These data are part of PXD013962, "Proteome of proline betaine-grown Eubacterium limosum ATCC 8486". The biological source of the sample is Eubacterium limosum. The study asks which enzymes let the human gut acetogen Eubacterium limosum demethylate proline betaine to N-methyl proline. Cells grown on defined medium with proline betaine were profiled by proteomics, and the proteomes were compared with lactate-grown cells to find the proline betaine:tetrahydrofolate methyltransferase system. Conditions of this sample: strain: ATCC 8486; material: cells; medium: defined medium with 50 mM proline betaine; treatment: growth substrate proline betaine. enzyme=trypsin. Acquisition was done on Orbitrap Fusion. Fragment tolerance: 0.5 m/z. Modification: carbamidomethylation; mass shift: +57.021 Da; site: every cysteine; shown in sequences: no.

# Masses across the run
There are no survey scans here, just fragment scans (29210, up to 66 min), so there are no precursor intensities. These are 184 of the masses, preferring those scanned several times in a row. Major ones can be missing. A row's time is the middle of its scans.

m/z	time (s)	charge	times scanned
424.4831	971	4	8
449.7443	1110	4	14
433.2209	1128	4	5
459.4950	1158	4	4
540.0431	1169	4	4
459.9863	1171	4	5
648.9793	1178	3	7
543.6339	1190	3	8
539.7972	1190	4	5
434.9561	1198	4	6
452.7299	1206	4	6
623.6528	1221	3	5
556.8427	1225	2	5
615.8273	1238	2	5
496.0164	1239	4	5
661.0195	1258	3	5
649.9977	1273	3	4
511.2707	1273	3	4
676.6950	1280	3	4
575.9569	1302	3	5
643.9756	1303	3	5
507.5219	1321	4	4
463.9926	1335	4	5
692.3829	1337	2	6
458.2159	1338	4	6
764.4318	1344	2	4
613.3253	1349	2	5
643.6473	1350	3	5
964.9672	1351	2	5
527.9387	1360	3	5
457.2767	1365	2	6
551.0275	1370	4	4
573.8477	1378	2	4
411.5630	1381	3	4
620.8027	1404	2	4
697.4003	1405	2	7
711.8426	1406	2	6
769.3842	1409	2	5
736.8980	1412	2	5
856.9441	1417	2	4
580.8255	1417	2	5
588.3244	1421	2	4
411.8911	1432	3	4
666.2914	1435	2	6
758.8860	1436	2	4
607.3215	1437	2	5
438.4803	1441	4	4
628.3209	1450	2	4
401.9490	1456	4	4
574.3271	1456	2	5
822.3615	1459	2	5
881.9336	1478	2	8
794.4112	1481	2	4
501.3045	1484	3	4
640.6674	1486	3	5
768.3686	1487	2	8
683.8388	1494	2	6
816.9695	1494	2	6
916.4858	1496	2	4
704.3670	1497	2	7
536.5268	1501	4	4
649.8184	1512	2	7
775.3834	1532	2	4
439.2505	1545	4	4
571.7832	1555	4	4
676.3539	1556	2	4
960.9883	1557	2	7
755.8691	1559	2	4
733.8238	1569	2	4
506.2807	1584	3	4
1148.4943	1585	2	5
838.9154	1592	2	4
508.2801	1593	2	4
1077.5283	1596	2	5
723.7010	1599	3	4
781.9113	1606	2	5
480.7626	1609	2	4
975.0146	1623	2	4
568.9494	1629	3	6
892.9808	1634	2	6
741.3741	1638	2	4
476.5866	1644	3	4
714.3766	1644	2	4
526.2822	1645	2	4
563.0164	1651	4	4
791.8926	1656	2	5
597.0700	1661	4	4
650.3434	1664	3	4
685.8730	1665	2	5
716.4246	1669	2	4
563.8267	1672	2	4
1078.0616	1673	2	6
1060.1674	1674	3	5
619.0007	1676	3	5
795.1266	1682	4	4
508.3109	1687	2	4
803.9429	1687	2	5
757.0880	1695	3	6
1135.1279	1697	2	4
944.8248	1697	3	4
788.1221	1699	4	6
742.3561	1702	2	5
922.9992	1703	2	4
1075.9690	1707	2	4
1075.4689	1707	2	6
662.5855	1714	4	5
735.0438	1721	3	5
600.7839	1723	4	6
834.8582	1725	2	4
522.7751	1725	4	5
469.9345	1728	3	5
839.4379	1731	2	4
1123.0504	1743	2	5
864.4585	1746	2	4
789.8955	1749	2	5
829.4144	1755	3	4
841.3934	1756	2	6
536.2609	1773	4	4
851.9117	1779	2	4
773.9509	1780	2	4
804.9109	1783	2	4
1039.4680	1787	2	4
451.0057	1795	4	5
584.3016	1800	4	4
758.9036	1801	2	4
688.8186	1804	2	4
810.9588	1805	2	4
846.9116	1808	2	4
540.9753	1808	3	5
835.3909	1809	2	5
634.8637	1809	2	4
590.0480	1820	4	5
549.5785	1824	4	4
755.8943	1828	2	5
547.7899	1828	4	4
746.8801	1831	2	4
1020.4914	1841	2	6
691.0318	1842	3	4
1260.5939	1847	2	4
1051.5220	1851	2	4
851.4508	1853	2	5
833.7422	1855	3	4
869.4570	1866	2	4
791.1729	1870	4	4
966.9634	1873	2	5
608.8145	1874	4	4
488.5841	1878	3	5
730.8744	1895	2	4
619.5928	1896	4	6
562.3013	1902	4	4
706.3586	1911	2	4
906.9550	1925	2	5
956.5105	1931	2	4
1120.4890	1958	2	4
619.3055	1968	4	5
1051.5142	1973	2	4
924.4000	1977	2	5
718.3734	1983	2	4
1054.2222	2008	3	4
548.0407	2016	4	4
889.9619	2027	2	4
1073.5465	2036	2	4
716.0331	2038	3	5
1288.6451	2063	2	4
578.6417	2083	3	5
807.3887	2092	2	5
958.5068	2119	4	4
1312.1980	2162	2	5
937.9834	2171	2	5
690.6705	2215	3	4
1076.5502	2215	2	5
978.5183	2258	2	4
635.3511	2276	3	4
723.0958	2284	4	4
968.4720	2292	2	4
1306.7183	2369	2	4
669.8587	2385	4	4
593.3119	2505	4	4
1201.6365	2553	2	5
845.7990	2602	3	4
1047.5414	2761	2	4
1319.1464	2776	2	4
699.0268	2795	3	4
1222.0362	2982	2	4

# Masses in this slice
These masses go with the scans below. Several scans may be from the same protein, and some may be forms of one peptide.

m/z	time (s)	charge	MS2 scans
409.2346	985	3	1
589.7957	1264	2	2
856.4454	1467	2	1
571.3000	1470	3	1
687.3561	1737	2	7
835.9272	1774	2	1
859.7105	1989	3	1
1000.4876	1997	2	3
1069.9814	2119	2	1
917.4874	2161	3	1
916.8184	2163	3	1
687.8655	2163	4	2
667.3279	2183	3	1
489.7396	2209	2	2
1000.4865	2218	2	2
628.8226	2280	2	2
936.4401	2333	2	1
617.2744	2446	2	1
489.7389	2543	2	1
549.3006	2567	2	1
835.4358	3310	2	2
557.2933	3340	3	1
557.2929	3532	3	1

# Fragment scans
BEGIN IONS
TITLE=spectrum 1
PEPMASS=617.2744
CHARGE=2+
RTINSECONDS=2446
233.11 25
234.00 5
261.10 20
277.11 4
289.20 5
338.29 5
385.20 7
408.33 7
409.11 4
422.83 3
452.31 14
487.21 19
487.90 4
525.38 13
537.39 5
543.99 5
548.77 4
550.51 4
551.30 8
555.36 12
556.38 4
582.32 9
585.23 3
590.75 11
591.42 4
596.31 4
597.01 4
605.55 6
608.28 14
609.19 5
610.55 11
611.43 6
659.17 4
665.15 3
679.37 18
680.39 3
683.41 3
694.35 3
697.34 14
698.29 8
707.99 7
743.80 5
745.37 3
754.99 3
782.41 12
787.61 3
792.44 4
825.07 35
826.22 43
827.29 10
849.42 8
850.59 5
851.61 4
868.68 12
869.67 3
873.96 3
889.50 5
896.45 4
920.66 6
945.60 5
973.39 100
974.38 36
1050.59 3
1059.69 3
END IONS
Putative peptide: FLFEDDEYR
Confidence: 99%
Fragment matches: y7 = 973.39, y6 = 826.22, y7 M+1 = 974.38, a2 = 233.11, b2 = 261.10, y7^2 = 487.21, y5-H2O = 679.37, y5 = 697.34, prec-H2O^2 = 608.28, y6 M+1 = 827.29, y4 = 582.32, y5 M+1 = 698.29, b3 = 408.33, y2 = 338.29, b4 = 537.39, b7 = 896.45

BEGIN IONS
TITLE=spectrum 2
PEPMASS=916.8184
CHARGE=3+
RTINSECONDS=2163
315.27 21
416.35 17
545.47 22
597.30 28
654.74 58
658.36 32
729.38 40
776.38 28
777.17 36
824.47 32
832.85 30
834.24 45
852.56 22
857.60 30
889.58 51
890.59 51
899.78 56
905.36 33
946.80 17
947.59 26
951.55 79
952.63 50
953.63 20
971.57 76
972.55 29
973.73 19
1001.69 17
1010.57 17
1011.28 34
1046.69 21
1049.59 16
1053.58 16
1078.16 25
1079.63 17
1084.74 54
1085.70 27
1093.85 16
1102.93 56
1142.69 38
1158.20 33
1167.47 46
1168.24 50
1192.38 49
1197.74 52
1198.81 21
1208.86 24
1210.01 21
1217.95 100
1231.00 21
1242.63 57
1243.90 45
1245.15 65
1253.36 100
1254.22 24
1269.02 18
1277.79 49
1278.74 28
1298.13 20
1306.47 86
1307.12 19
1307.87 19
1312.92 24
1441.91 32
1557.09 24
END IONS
Putative peptide: HGATVEGSIVKIDEDLLNQALETAPK
Confidence: 99%
Fragment matches: b23^2 = 1217.95, b24^2 = 1253.36, y25^2 = 1306.47, b10 = 951.55, y9 = 971.57, b13^2 = 654.74, y23^2 = 1242.63, y16^2 = 899.78, b21^2 = 1102.93, y10 = 1084.74, y11 = 1197.74, b17^2 = 889.58, b10 M+1 = 952.63, y24^2 = 1277.79, b22^2 = 1167.47, y7 = 729.38, y6 = 658.36, y13 = 1441.91, b16^2 = 832.85, y8 = 857.60, y9 M+1 = 972.55, b12^2 = 597.30, b15^2 = 776.38, y10 M+1 = 1085.70, y12 = 1312.92, b23-H2O^2 = 1208.86, y5 = 545.47, b9 = 852.56, y11 M+1 = 1198.81, y3 = 315.27, b13 = 1307.87, b19^2 = 1010.57, b11 = 1079.63, b19-H2O^2 = 1001.69, b18^2 = 946.80, y4 = 416.35, b21-H2O^2 = 1093.85

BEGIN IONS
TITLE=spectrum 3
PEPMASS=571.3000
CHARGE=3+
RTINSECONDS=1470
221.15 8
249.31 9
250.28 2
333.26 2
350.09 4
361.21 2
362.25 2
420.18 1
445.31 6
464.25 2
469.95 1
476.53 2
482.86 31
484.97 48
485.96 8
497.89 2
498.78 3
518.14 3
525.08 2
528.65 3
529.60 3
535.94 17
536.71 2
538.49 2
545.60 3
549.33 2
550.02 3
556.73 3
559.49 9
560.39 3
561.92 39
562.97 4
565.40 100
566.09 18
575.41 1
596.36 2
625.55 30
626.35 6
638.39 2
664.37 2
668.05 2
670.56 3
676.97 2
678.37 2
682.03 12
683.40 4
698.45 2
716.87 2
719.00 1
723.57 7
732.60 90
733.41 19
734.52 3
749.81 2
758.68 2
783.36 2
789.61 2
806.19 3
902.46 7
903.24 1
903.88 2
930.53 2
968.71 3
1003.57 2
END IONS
Putative peptide: TFTITTSAGETKIGER
Confidence: 90%
Fragment matches: prec-H2O^3 = 565.40, y14^2 = 732.60, y14-H2O^3 = 482.86, y12^2 = 625.55, y13^2 = 682.03, b2 = 249.31, a2 = 221.15, y15^2 = 806.19

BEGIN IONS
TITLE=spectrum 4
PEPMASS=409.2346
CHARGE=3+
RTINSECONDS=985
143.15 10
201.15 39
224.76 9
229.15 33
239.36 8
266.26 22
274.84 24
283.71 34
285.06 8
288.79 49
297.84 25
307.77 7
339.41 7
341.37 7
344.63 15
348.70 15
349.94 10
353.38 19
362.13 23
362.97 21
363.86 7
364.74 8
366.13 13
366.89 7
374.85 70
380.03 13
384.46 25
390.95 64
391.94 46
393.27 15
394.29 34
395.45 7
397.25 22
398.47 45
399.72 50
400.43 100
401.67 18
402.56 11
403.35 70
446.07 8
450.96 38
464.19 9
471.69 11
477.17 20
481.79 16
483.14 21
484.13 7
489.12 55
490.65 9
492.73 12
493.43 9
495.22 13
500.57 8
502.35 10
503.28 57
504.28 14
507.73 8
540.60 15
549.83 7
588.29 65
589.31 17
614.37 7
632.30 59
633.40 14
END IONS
Putative peptide: KHGATVEGSIVK
Confidence: 99%
Fragment matches: prec-H2O^3 = 403.35, b8^2 = 390.95, y6 = 632.30, y5 = 503.28, b4 = 394.29, b6^2 = 297.84, b7^2 = 362.13, b2 = 266.26, b11^2 or y11-H2O^2 = 540.60, y5 M+1 = 504.28, y6 M+1 = 633.40, b5 = 495.22, y6-H2O^2 = 307.77, y6-H2O = 614.37, b4 M+1 = 395.45, y3-H2O = 341.37

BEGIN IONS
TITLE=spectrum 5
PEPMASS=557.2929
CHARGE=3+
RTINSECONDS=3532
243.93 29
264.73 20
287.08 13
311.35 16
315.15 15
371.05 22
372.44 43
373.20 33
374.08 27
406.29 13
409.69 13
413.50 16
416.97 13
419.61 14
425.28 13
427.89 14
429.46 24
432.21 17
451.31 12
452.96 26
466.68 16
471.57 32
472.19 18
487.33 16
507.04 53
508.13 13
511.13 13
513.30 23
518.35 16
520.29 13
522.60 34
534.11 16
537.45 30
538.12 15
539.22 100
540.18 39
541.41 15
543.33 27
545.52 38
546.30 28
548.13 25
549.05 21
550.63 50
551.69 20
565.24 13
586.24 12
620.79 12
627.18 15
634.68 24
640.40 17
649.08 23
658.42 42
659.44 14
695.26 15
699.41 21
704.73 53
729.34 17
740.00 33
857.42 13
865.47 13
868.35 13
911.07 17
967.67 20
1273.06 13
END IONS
Against scan 2, the neutral mass is about 1078.58 Da lighter. Recurring here: that scan's y3, y5, y6, y7 and y8. Shifted by that mass, divided by the ion's charge: scan 2's b19^2 to 471.57 (b8^2 here).
Putative peptide: IDEDLLNQALETAPK
Confidence: 90%
Fragment matches: b9^2 = 507.04, y6 = 658.42, y5 = 545.52, b8^2 = 471.57, y8^2 = 429.46, b6 = 699.41, y6-H2O = 640.40, y7 = 729.34, y3 = 315.15, y6 M+1 = 659.44, y8 = 857.42, b5 = 586.24

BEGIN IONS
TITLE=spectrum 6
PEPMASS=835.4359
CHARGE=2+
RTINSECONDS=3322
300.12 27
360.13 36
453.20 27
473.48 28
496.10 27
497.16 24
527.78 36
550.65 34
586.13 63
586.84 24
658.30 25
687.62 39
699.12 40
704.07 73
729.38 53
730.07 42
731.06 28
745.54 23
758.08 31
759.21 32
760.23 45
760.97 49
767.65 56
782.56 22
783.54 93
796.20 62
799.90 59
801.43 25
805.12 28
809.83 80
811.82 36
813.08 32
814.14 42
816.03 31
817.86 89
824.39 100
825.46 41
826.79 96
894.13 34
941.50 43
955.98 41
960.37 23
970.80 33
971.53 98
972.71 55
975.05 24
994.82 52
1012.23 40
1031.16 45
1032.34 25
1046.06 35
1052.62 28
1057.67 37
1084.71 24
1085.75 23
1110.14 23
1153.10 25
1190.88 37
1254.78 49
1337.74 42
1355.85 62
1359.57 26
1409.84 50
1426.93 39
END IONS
The same neutral mass as scan 5, in a different charge state, but 3 min earlier. Recurring here: scan 5's b5, y6 and y7.
Putative peptide: IDEDLLNQALETAPK
Confidence: 99%
Fragment matches: y9 = 971.53, prec-H2O^2 = 826.79, b5 = 586.13, b12 = 1355.85, y9 M+1 = 972.71, y7 = 729.38, b11 = 1254.78, b8 = 941.50, b4 = 473.48, y6 = 658.30, y10 = 1084.71

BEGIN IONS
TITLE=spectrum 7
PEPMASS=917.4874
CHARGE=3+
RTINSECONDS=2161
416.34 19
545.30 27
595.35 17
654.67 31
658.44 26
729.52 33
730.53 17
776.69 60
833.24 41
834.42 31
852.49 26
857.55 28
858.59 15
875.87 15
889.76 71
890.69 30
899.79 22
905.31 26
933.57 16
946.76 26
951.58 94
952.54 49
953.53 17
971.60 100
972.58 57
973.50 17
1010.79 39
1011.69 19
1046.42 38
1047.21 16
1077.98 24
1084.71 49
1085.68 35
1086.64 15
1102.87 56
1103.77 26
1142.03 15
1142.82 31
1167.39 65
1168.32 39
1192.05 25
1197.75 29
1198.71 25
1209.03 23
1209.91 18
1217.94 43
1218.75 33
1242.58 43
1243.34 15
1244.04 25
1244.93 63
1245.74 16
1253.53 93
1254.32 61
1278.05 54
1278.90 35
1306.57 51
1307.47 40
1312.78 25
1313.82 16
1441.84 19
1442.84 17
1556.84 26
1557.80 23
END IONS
Putative peptide: HGATVEGSIVKIDEDLLNQALETAPK with an M+2 precursor
Confidence: 90%
Competing matches: HGATVEGSIVKIDEDLLN[Deamidated]QALETAPK with an M+1 precursor (prob. 5%)
The 1 Da shift has two readings: isotope or deamidation.
Fragment matches under the best match: y9 = 971.60, b10 = 951.58, b24^2 = 1253.53, b17^2 = 889.76, b22^2 = 1167.39, b15^2 = 776.69, y9 M+1 = 972.58, b21^2 = 1102.87, y24^2 = 1278.05, y25^2 = 1306.57, y10 = 1084.71, b10 M+1 = 952.54, b23^2 = 1217.94, y23^2 = 1242.58, b16^2 = 833.24, b19^2 = 1010.79, b20^2 = 1046.42, y10 M+1 = 1085.68, y7 = 729.52, b13^2 = 654.67, y11 = 1197.75, y8 = 857.55, y5 = 545.30, b9 = 852.49, y14 = 1556.84, y6 = 658.44, b18^2 = 946.76, y11 M+1 = 1198.71, y22^2 = 1192.05, y12 = 1312.78, y20^2 = 1077.98, y14 M+1 = 1557.80, y16^2 = 899.79, y13 = 1441.84, y4 = 416.34, b6 = 595.35, y7 M+1 = 730.53, y13 M+1 = 1442.84, b10-H2O = 933.57, y12 M+1 = 1313.82, y21^2 = 1142.03, y8 M+1 = 858.59

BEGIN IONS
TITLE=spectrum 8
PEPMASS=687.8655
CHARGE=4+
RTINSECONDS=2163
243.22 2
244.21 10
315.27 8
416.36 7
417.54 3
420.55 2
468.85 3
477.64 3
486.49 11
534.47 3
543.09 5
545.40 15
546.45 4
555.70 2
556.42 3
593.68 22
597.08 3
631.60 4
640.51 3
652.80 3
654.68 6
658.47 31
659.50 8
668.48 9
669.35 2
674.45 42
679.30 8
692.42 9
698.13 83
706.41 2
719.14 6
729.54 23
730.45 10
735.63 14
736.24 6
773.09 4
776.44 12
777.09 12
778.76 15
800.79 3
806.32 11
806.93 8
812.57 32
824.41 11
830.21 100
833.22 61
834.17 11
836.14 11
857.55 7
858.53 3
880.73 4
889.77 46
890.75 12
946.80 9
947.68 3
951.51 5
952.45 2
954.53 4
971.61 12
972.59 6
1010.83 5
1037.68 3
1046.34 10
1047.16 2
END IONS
The same neutral mass as scan 2, in a different charge state and at about the same time. The peaks in common include that scan's b19^2, y3, y4, y5, y6, y7, y8 and y9.
Putative peptide: HGATVEGSIVKIDEDLLNQALETAPK
Confidence: 99%
Fragment matches: b20^3 = 698.13, b16^2 = 833.22, b17^2 = 889.77, b19^3 = 674.45, b23^3 = 812.57, y6 = 658.47, y7 = 729.54, b17^3 = 593.68, b22^3 or y14^2 = 778.76, y5 = 545.40, b21^3 = 735.63, y9 = 971.61, b15^2 = 776.44, y9^2 = 486.49, y2 = 244.21, b20^2 = 1046.34, y7 M+1 = 730.45, b18^2 = 946.80, y6 M+1 = 659.50, y3 = 315.27, y8 = 857.55, y4 = 416.36, y9 M+1 = 972.59, b13^2 = 654.68, b10 = 951.51, b19^2 = 1010.83, y5 M+1 = 546.45, y9-NH3 = 954.53, y8 M+1 = 858.53, y6-H2O = 640.51, b10 M+1 = 952.45

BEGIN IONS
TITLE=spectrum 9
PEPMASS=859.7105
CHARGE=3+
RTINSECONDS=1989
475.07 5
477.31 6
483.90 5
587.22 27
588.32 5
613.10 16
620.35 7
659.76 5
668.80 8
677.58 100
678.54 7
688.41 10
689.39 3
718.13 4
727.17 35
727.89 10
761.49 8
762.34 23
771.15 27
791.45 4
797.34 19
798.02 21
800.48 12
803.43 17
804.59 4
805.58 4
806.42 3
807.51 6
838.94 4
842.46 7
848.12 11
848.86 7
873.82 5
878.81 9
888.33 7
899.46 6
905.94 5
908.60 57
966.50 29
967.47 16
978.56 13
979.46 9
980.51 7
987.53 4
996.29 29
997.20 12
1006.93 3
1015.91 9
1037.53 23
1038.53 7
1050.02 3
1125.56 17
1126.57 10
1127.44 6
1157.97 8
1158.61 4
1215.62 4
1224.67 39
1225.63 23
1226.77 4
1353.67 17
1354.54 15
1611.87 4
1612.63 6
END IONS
Putative peptide: LMDTSDVTDFVNN[Deamidated]SAYDTPDLDK
Confidence: 65%
Competing matches: LMDTSDVTDFVN[Deamidated]NSAYDTPDLDK (prob. 30%)
The fragments leave the site open.
Fragment matches under the best match: y12^2 = 677.58, y16^2 = 908.60, b11 = 1224.67, y13^2 or b13^2 = 727.17, b18^2 = 996.29, y8 = 966.50, y5 = 587.22, b14^2 = 771.15, b11 M+1 = 1225.63, b7 = 762.34, y9 = 1037.53, b15-H2O^2 = 797.34, y7 = 803.43, y12 = 1353.67, b10 = 1125.56, y8 M+1 = 967.47, b11^2 = 613.10, y12 M+1 = 1354.54, b9 = 978.56, y14^2 = 800.48, b10 M+1 = 1126.57, y6 = 688.41, b9 M+1 = 979.46, y18^2 = 1015.91, y11^2 = 620.35, y9 M+1 = 1038.53, y16-H2O^2 = 899.46, y8^2 = 483.90, y5 M+1 = 588.32, y14-H2O^2 = 791.45, y7 M+1 = 804.59, b15 = 1611.87, y19-H2O^2 = 1050.02, y6 M+1 = 689.39

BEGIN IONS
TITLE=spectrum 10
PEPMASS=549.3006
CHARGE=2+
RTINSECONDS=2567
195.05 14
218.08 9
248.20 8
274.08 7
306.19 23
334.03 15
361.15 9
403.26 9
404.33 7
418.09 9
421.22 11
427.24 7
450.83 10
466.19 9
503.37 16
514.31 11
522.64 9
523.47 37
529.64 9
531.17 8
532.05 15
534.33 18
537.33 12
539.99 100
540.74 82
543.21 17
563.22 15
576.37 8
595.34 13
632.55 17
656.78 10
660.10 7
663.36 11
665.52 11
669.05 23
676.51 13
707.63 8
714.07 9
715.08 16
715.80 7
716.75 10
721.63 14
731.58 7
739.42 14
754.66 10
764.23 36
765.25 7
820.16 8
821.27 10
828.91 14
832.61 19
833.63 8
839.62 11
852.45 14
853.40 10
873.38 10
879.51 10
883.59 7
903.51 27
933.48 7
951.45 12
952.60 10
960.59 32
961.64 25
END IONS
Putative peptide: HGATVEGSIVK
Confidence: 99%
Fragment matches: prec-H2O^2 = 539.99, y10 = 960.59, y9 = 903.51, y10 M+1 = 961.64, y8 = 832.61, y6 = 632.55, y5 = 503.37, b9 = 852.45, b8 = 739.42, b2 = 195.05, b6 = 595.34, b10 = 951.45, b10 M+1 = 952.60, y8 M+1 = 833.63, b3-H2O = 248.20, b10-H2O = 933.48, y7 = 731.58

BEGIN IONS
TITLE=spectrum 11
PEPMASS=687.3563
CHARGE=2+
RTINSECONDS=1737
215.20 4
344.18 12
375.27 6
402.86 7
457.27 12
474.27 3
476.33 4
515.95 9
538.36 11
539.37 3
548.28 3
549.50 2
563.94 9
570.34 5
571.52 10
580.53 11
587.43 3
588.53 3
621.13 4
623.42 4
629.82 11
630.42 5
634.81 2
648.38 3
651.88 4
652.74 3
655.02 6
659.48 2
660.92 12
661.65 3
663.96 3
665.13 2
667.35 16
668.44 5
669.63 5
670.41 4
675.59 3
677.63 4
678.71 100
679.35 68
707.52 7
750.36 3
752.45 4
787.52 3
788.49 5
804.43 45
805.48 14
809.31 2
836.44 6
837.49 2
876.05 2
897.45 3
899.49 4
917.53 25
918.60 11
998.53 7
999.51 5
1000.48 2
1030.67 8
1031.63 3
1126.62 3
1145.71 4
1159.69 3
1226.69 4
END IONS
Putative peptide: DVELLHEYSLR
Confidence: 99%
Fragment matches: prec-H2O^2 = 678.71, y6 = 804.43, y7 = 917.53, y5 = 667.35, y6 M+1 = 805.48, b3 = 344.18, b4 = 457.27, y4 = 538.36, y7 M+1 = 918.60, y10^2 = 629.82, y9^2 = 580.53, y9-H2O^2 = 571.52, y8^2 = 515.95, y8 = 1030.67, y6^2 = 402.86, b6 = 707.52, y3 = 375.27, b7 = 836.44, b8 = 999.51, y5 M+1 = 668.44, b5 = 570.34, b2 = 215.20, y7-H2O = 899.49, y9 = 1159.69, y8 M+1 = 1031.63, y4 M+1 = 539.37, b8 M+1 = 1000.48, b7 M+1 = 837.49

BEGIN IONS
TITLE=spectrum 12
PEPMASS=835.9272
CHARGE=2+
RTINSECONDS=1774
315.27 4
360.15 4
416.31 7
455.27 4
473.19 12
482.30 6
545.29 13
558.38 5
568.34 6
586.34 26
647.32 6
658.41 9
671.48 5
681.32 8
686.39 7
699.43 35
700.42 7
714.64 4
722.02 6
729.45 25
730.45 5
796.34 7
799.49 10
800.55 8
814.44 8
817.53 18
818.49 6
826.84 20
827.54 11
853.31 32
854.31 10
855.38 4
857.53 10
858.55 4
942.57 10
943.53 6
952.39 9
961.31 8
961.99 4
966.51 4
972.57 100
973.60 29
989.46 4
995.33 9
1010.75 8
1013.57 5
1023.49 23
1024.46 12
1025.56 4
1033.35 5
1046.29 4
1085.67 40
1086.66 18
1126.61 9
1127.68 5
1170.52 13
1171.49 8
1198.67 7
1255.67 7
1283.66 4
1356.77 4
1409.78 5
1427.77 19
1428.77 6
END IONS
Against scan 6, the neutral mass is about 0.98 Da heavier. Recurring here: that scan's b4, b5, y6 and y7.
Putative peptide: IDEDLLN[Deamidated]QALETAPK
Confidence: 95%
Competing matches: IDEDLLNQ[Deamidated]ALETAPK (prob. 5%)
The fragments leave the site open.
Fragment matches under the best match: y9 = 972.57, y10 = 1085.67, b6 = 699.43, y9 M+1 = 973.60, b5 = 586.34, y7 = 729.45, prec-H2O^2 = 826.84, b13 = 1427.77, y10 M+1 = 1086.66, y5 = 545.29, b4 = 473.19, b8 = 942.57, y8 = 857.53, y6 = 658.41, b10 = 1126.61, b6-H2O = 681.32, b7 = 814.44, b11 = 1255.67, y4 = 416.31, b7-H2O = 796.34, y11 = 1198.67, b6 M+1 = 700.42, y13^2 = 722.02, b5-H2O = 568.34, b13 M+1 = 1428.77, b8 M+1 = 943.53, b9 = 1013.57, b13-H2O = 1409.78, y7 M+1 = 730.45, b10 M+1 = 1127.68, a5 = 558.38, a6 = 671.48, b12 = 1356.77, y8 M+1 = 858.55, y3 = 315.27, b4-H2O = 455.27

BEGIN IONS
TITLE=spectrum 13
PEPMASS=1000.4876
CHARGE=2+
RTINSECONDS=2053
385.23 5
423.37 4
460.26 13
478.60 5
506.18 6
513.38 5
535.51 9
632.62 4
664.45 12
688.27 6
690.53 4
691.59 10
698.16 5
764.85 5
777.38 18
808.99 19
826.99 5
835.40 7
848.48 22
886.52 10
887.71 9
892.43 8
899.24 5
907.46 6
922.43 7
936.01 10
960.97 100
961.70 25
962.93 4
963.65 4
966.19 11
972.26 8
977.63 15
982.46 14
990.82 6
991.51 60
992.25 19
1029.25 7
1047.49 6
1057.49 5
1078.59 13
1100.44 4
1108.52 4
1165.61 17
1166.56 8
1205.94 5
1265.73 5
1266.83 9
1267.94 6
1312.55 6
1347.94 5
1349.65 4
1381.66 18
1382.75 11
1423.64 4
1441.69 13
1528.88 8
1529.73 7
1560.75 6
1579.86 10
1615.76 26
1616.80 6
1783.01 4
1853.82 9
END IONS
Putative peptide: EVGVSFDCEEALEIFKK
Confidence: 99%
Fragment matches: prec-H2O^2 = 991.51, y13 = 1615.76, y7 = 848.48, prec-NH3^2 = 992.25, y11 = 1381.66, y6 = 777.38, y8 = 977.63, y5 = 664.45, y11 M+1 = 1382.75, y16^2 = 936.01, y11^2 = 691.59, y15^2 = 886.52, b16 = 1853.82, y4 = 535.51, y10 = 1266.83, y12 = 1528.88, y12 M+1 = 1529.73, y10 M+1 = 1267.94, b14-H2O = 1560.75, y13 M+1 = 1616.80, b4 = 385.23, y12^2 = 764.85

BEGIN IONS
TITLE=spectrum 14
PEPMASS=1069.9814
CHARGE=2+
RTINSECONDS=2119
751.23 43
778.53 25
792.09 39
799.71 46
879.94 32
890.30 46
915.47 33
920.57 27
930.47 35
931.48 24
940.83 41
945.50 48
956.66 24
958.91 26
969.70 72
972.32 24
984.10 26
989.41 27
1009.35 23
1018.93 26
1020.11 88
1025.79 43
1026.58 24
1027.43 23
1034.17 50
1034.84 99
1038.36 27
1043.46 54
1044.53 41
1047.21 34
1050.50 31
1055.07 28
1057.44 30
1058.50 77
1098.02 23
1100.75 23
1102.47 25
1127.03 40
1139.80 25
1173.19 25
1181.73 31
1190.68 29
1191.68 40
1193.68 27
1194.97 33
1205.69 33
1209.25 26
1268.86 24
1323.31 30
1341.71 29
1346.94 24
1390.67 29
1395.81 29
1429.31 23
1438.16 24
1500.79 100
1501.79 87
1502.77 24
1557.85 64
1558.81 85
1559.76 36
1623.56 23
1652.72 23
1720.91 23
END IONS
Putative peptide: TVGCYGPPTFLFEDDTYR with an M+1 precursor
Confidence: 99%
Fragment matches: y12 = 1500.79, y12 M+1 = 1501.79, y8 = 1058.50, y16^2 = 969.70, y13 = 1557.85, y7 = 945.50, y12^2 = 751.23, b9-H2O = 915.47, y9 = 1205.69, b11 = 1193.68, y14 = 1720.91

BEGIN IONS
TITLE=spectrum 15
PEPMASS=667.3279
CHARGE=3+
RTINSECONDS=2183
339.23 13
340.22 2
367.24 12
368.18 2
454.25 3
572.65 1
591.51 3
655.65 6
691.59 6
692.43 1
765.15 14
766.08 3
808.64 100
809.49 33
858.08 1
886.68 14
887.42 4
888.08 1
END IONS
The same neutral mass as scan 13, at another charge, but 2 min later. Recurring here: scan 13's y11^2, y12^2 and y15^2.
Putative peptide: EVGVSFDCEEALEIFKK
Confidence: 90%
Fragment matches: y13^2 = 808.64, y15^2 = 886.68, y12^2 = 765.15, b4-H2O = 367.24, y11^2 = 691.59, b5-H2O = 454.25, b4-H2O M+1 = 368.18

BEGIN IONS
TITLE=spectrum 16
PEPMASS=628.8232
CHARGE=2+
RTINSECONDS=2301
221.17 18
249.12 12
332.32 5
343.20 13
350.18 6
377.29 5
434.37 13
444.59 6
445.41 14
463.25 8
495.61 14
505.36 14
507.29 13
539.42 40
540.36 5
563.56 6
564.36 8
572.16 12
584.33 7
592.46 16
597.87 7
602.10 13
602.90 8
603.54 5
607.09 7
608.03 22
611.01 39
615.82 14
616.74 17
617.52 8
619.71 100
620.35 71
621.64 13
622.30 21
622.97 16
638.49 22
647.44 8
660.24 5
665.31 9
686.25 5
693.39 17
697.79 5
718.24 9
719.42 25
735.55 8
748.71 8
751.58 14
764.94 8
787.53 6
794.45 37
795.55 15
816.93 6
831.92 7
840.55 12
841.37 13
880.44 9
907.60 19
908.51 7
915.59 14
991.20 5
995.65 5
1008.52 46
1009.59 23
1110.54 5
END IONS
Putative peptide: TFTITTSAGETK
Confidence: 99%
Fragment matches: prec-H2O^2 = 619.71, y10 = 1008.52, y8 = 794.45, b10 = 1009.59, y9 = 907.60, a2 = 221.17, y7 = 693.39, y6 = 592.46, y8 M+1 = 795.55, b4-H2O or y9-H2O^2 = 445.41, y5 = 505.36, y4 = 434.37, b2 = 249.12, b9 = 880.44, b6 = 665.31, b6-H2O = 647.44, b4 = 463.25, b5 = 564.36, y9 M+1 = 908.51, b3 = 350.18, y3 = 377.29, b11 = 1110.54, b3-H2O = 332.32

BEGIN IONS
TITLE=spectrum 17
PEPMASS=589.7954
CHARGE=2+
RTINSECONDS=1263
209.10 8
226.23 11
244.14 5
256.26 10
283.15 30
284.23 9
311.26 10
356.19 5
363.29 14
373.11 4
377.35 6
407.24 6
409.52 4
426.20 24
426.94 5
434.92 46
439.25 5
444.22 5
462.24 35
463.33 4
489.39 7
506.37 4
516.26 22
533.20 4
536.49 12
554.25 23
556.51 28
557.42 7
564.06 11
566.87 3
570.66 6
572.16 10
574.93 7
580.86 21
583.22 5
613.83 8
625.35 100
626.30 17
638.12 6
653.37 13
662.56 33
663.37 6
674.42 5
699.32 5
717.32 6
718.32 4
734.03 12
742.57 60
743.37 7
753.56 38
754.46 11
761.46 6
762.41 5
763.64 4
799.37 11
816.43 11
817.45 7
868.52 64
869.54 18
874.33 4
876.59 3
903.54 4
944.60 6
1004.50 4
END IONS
Putative peptide: FYDKYVSTR
Confidence: 99%
Fragment matches: y5 = 625.35, y7 = 868.52, y7^2 = 434.92, y6 = 753.56, y4 = 462.24, a2 = 283.15, b3 = 426.20, b4 = 554.25, y8^2 = 516.26, prec-H2O^2 = 580.86, y7 M+1 = 869.54, y5 M+1 = 626.30, y3 = 363.29, b6-NH3 = 799.37, y6 M+1 = 754.46, b6 = 816.43, b2 = 311.26, b6 M+1 = 817.45, y6^2 = 377.35, b5 = 717.32, b5-H2O = 699.32, y4-H2O = 444.22, b8 = 1004.50, y4 M+1 = 463.33, b7 = 903.54

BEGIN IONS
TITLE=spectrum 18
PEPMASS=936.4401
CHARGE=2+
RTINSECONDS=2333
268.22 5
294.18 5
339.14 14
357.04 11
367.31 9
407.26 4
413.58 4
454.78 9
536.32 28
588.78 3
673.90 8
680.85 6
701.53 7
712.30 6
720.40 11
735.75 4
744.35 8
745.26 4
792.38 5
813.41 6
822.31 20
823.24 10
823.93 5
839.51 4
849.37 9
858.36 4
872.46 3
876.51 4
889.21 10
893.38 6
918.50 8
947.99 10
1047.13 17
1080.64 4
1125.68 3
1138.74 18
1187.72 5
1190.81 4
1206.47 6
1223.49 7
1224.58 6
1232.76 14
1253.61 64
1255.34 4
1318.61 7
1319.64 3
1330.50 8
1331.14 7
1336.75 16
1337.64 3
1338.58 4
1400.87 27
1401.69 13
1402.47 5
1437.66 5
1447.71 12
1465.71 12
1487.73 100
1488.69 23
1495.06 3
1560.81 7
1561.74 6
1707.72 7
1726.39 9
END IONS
Against scan 13, the neutral mass is about 128.10 Da lighter. Moved by the same mass: scan 13's y4 to 407.26 (y3 here), y5 to 536.32 (y4 here), y7 to 720.40 (y6 here), y8 to 849.37 (y7 here), y10 to 1138.74 (y9 here).
Putative peptide: EVGVSFDCEEALEIFK
Confidence: 99%
Fragment matches: y12 = 1487.73, y10 = 1253.61, y4 = 536.32, y11 = 1400.87, y12 M+1 = 1488.69, y14^2 = 822.31, y9 = 1138.74, b12 = 1336.75, y11 M+1 = 1401.69, b13-H2O = 1447.71, b13 = 1465.71, y6 = 720.40, b4-H2O = 367.31, y7 = 849.37, y12^2 = 744.35, b12-H2O = 1318.61, b11 = 1223.49, b14-H2O = 1560.81, b15-H2O = 1707.72, b14-H2O M+1 = 1561.74, b11 M+1 = 1224.58, y2 = 294.18, b3-H2O = 268.22, a13 = 1437.66, y3 = 407.26, b8-H2O = 876.51, b12-H2O M+1 = 1319.64, b12 M+1 = 1337.64

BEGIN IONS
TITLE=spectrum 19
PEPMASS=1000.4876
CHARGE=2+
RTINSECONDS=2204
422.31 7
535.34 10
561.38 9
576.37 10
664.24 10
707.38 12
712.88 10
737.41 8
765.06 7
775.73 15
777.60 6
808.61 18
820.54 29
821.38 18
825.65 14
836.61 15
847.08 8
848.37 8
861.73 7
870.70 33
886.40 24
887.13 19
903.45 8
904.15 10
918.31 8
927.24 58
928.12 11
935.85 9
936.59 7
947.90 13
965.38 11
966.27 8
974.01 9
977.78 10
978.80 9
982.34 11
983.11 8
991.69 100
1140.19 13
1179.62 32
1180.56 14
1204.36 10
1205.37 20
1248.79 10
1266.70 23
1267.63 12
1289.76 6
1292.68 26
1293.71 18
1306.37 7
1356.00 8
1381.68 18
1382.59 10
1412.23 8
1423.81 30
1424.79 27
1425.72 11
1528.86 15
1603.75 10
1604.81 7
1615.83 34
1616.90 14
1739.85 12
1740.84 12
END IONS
The same precursor as scan 13, but 3 min later. The peaks in common include that scan's y7, y8, y10, y11, y12, y12^2, y13 and y15^2.
Putative peptide: EVGVSFDCEEALEIFKK
Confidence: 99%
Fragment matches: prec-H2O^2 = 991.69, y16-H2O^2 or b16^2 = 927.24, y13 = 1615.83, y15^2 = 886.40, y10 = 1266.70, y11 = 1381.68, y13^2 = 808.61, y12 = 1528.86, y13 M+1 = 1616.90, y10 M+1 = 1267.63, y8 = 977.78, y5 = 664.24, y11 M+1 = 1382.59, y4 = 535.34, y7 = 848.37, y3 = 422.31, y12^2 = 765.06, y6 = 777.60

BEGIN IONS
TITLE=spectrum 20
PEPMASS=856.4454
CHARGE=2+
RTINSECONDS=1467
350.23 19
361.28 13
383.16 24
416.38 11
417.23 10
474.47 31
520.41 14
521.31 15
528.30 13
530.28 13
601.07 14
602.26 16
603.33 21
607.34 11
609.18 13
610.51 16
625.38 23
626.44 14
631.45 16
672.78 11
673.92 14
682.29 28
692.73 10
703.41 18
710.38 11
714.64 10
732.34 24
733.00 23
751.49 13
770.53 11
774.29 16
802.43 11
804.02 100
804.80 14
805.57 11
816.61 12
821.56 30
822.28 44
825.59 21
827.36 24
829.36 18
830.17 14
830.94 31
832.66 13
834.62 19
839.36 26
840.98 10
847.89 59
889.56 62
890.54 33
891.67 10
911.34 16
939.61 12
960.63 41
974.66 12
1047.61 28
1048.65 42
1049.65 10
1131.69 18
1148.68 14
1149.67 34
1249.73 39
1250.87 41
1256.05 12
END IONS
Compared with scan 16, the neutral mass is about 455.24 Da heavier. Recurring here: that scan's b3. Moved by the same mass: scan 16's y3 to 832.66 (y7 here), y4 to 889.56 (y8 here), y5 to 960.63 (y9 here), y6 to 1047.61 (y10 here), y7 to 1148.68 (y11 here).
Putative peptide: TFTITTSAGETKIGER
Confidence: 99%
Fragment matches: y8 = 889.56, prec-H2O^2 = 847.89, y9 = 960.63, y12 = 1249.73, y8 M+1 = 890.54, y4 = 474.47, y10 = 1047.61, y12^2 = 625.38, b3 = 350.23, y6 = 703.41, y11 = 1148.68, y3 = 361.28, y7 = 832.66

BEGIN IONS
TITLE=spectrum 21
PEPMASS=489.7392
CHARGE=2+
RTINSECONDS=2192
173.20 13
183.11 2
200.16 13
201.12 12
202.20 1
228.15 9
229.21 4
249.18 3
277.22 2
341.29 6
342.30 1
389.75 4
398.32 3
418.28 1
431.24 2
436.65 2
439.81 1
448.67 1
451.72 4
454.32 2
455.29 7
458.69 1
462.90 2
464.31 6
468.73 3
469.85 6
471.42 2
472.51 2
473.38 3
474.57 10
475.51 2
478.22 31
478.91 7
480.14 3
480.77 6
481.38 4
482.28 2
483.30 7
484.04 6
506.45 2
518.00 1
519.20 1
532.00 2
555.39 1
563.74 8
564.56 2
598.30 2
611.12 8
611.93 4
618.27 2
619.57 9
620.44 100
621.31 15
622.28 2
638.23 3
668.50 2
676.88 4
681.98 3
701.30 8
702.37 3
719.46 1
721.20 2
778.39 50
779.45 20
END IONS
Putative peptide: TVGCYGPPK
Confidence: 98%
Fragment matches: b6-H2O = 620.44, y7 = 778.39, y7 M+1 = 779.45, b6-H2O M+1 = 621.31, a2 = 173.20, y3 = 341.29, y4 = 398.32, b6 = 638.23

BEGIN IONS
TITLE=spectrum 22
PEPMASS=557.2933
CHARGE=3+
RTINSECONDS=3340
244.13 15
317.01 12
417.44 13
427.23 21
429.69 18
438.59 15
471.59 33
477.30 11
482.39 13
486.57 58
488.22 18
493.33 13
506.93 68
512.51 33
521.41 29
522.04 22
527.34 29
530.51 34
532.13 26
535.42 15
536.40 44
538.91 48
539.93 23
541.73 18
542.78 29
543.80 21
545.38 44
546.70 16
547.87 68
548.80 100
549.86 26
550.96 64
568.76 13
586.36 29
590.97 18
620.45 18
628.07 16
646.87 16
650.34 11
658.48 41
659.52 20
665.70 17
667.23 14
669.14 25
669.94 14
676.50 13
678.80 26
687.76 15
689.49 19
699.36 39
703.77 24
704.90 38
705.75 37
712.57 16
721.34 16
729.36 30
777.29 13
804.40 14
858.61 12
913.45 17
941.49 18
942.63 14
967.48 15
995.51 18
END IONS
The same neutral mass as scan 6, at another charge and at about the same time. Recurring here: scan 6's b5, b8, y6 and y7.
Putative peptide: IDEDLLNQALETAPK
Confidence: 99%
Fragment matches: b9^2 = 506.93, y9^2 = 486.57, y5 = 545.38, y6 = 658.48, b6 = 699.36, b13-H2O^2 = 704.90, b8^2 = 471.59, y7 = 729.36, y10^2 = 542.78, b5 = 586.36, y5-H2O = 527.34, y6 M+1 = 659.52, b8 = 941.49, b11^2 = 628.07, y2 = 244.13, b8 M+1 = 942.63

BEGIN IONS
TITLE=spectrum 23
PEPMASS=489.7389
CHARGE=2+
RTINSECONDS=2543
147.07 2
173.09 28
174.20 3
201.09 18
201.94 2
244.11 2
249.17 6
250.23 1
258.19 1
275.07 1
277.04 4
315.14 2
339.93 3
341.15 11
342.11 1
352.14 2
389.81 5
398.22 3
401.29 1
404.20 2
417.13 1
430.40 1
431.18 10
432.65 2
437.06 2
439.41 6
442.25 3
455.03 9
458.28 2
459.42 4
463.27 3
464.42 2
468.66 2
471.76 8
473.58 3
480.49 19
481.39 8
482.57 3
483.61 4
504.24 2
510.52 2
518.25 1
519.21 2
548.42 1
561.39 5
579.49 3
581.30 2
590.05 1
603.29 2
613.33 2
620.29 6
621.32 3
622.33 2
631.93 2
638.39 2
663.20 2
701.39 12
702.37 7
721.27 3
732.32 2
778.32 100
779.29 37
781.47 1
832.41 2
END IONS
The same precursor as scan 21, but 6 min later. Shared peaks include that scan's b6, y3, y4 and y7.
Putative peptide: TVGCYGPPK
Confidence: 99%
Fragment matches: y7 = 778.32, y7 M+1 = 779.29, a2 = 173.09, prec-H2O^2 = 480.49, b2 = 201.09, y3 = 341.15, b6-H2O = 620.29, y8^2 = 439.41, y7^2 = 389.81, y5 = 561.39, b6-H2O M+1 = 621.32, y6 = 721.27, y4 = 398.22, b6 = 638.39, b8 = 832.41, b5 = 581.30

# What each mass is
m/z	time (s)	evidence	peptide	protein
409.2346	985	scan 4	KHGATVEGSIVK	mtpB
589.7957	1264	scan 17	FYDKYVSTR	mtpB
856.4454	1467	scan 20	TFTITTSAGETKIGER	mtpB
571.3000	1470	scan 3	TFTITTSAGETKIGER	mtpB
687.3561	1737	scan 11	DVELLHEYSLR	mtpB
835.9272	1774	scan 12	IDEDLLN[Deamidated]QALETAPK (site uncertain)	mtpB
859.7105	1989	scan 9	LMDTSDVTDFVNN[Deamidated]SAYDTPDLDK (site uncertain)	mtpB
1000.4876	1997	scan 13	EVGVSFDCEEALEIFKK	mtpB
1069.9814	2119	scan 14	TVGCYGPPTFLFEDDTYR with an M+1 precursor	a variant or close relative of mtpB
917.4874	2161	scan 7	HGATVEGSIVKIDEDLLNQALETAPK with an M+2 precursor	mtpB
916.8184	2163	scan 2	HGATVEGSIVKIDEDLLNQALETAPK	mtpB
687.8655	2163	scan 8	HGATVEGSIVKIDEDLLNQALETAPK	mtpB
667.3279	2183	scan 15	EVGVSFDCEEALEIFKK	mtpB
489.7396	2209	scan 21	TVGCYGPPK	mtpB
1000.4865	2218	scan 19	EVGVSFDCEEALEIFKK	mtpB
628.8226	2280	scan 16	TFTITTSAGETK	mtpB
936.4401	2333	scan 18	EVGVSFDCEEALEIFK	mtpB
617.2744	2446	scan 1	FLFEDDEYR	mtpB
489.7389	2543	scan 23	TVGCYGPPK	mtpB
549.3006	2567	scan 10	HGATVEGSIVK	mtpB
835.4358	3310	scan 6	IDEDLLNQALETAPK	mtpB
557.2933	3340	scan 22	IDEDLLNQALETAPK	mtpB
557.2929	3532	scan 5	IDEDLLNQALETAPK	mtpB

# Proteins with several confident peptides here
- Scans 1, 2, 3, 4, 5, 6, 7, 8, 9, 10, 11, 12, 13, 14, 15, 16, 17, 18, 19, 20, 21, 22 and 23: 14 peptides of Proline betaine:corrinoid methyltransferase (mtpB, P0DX09) or of its close relatives.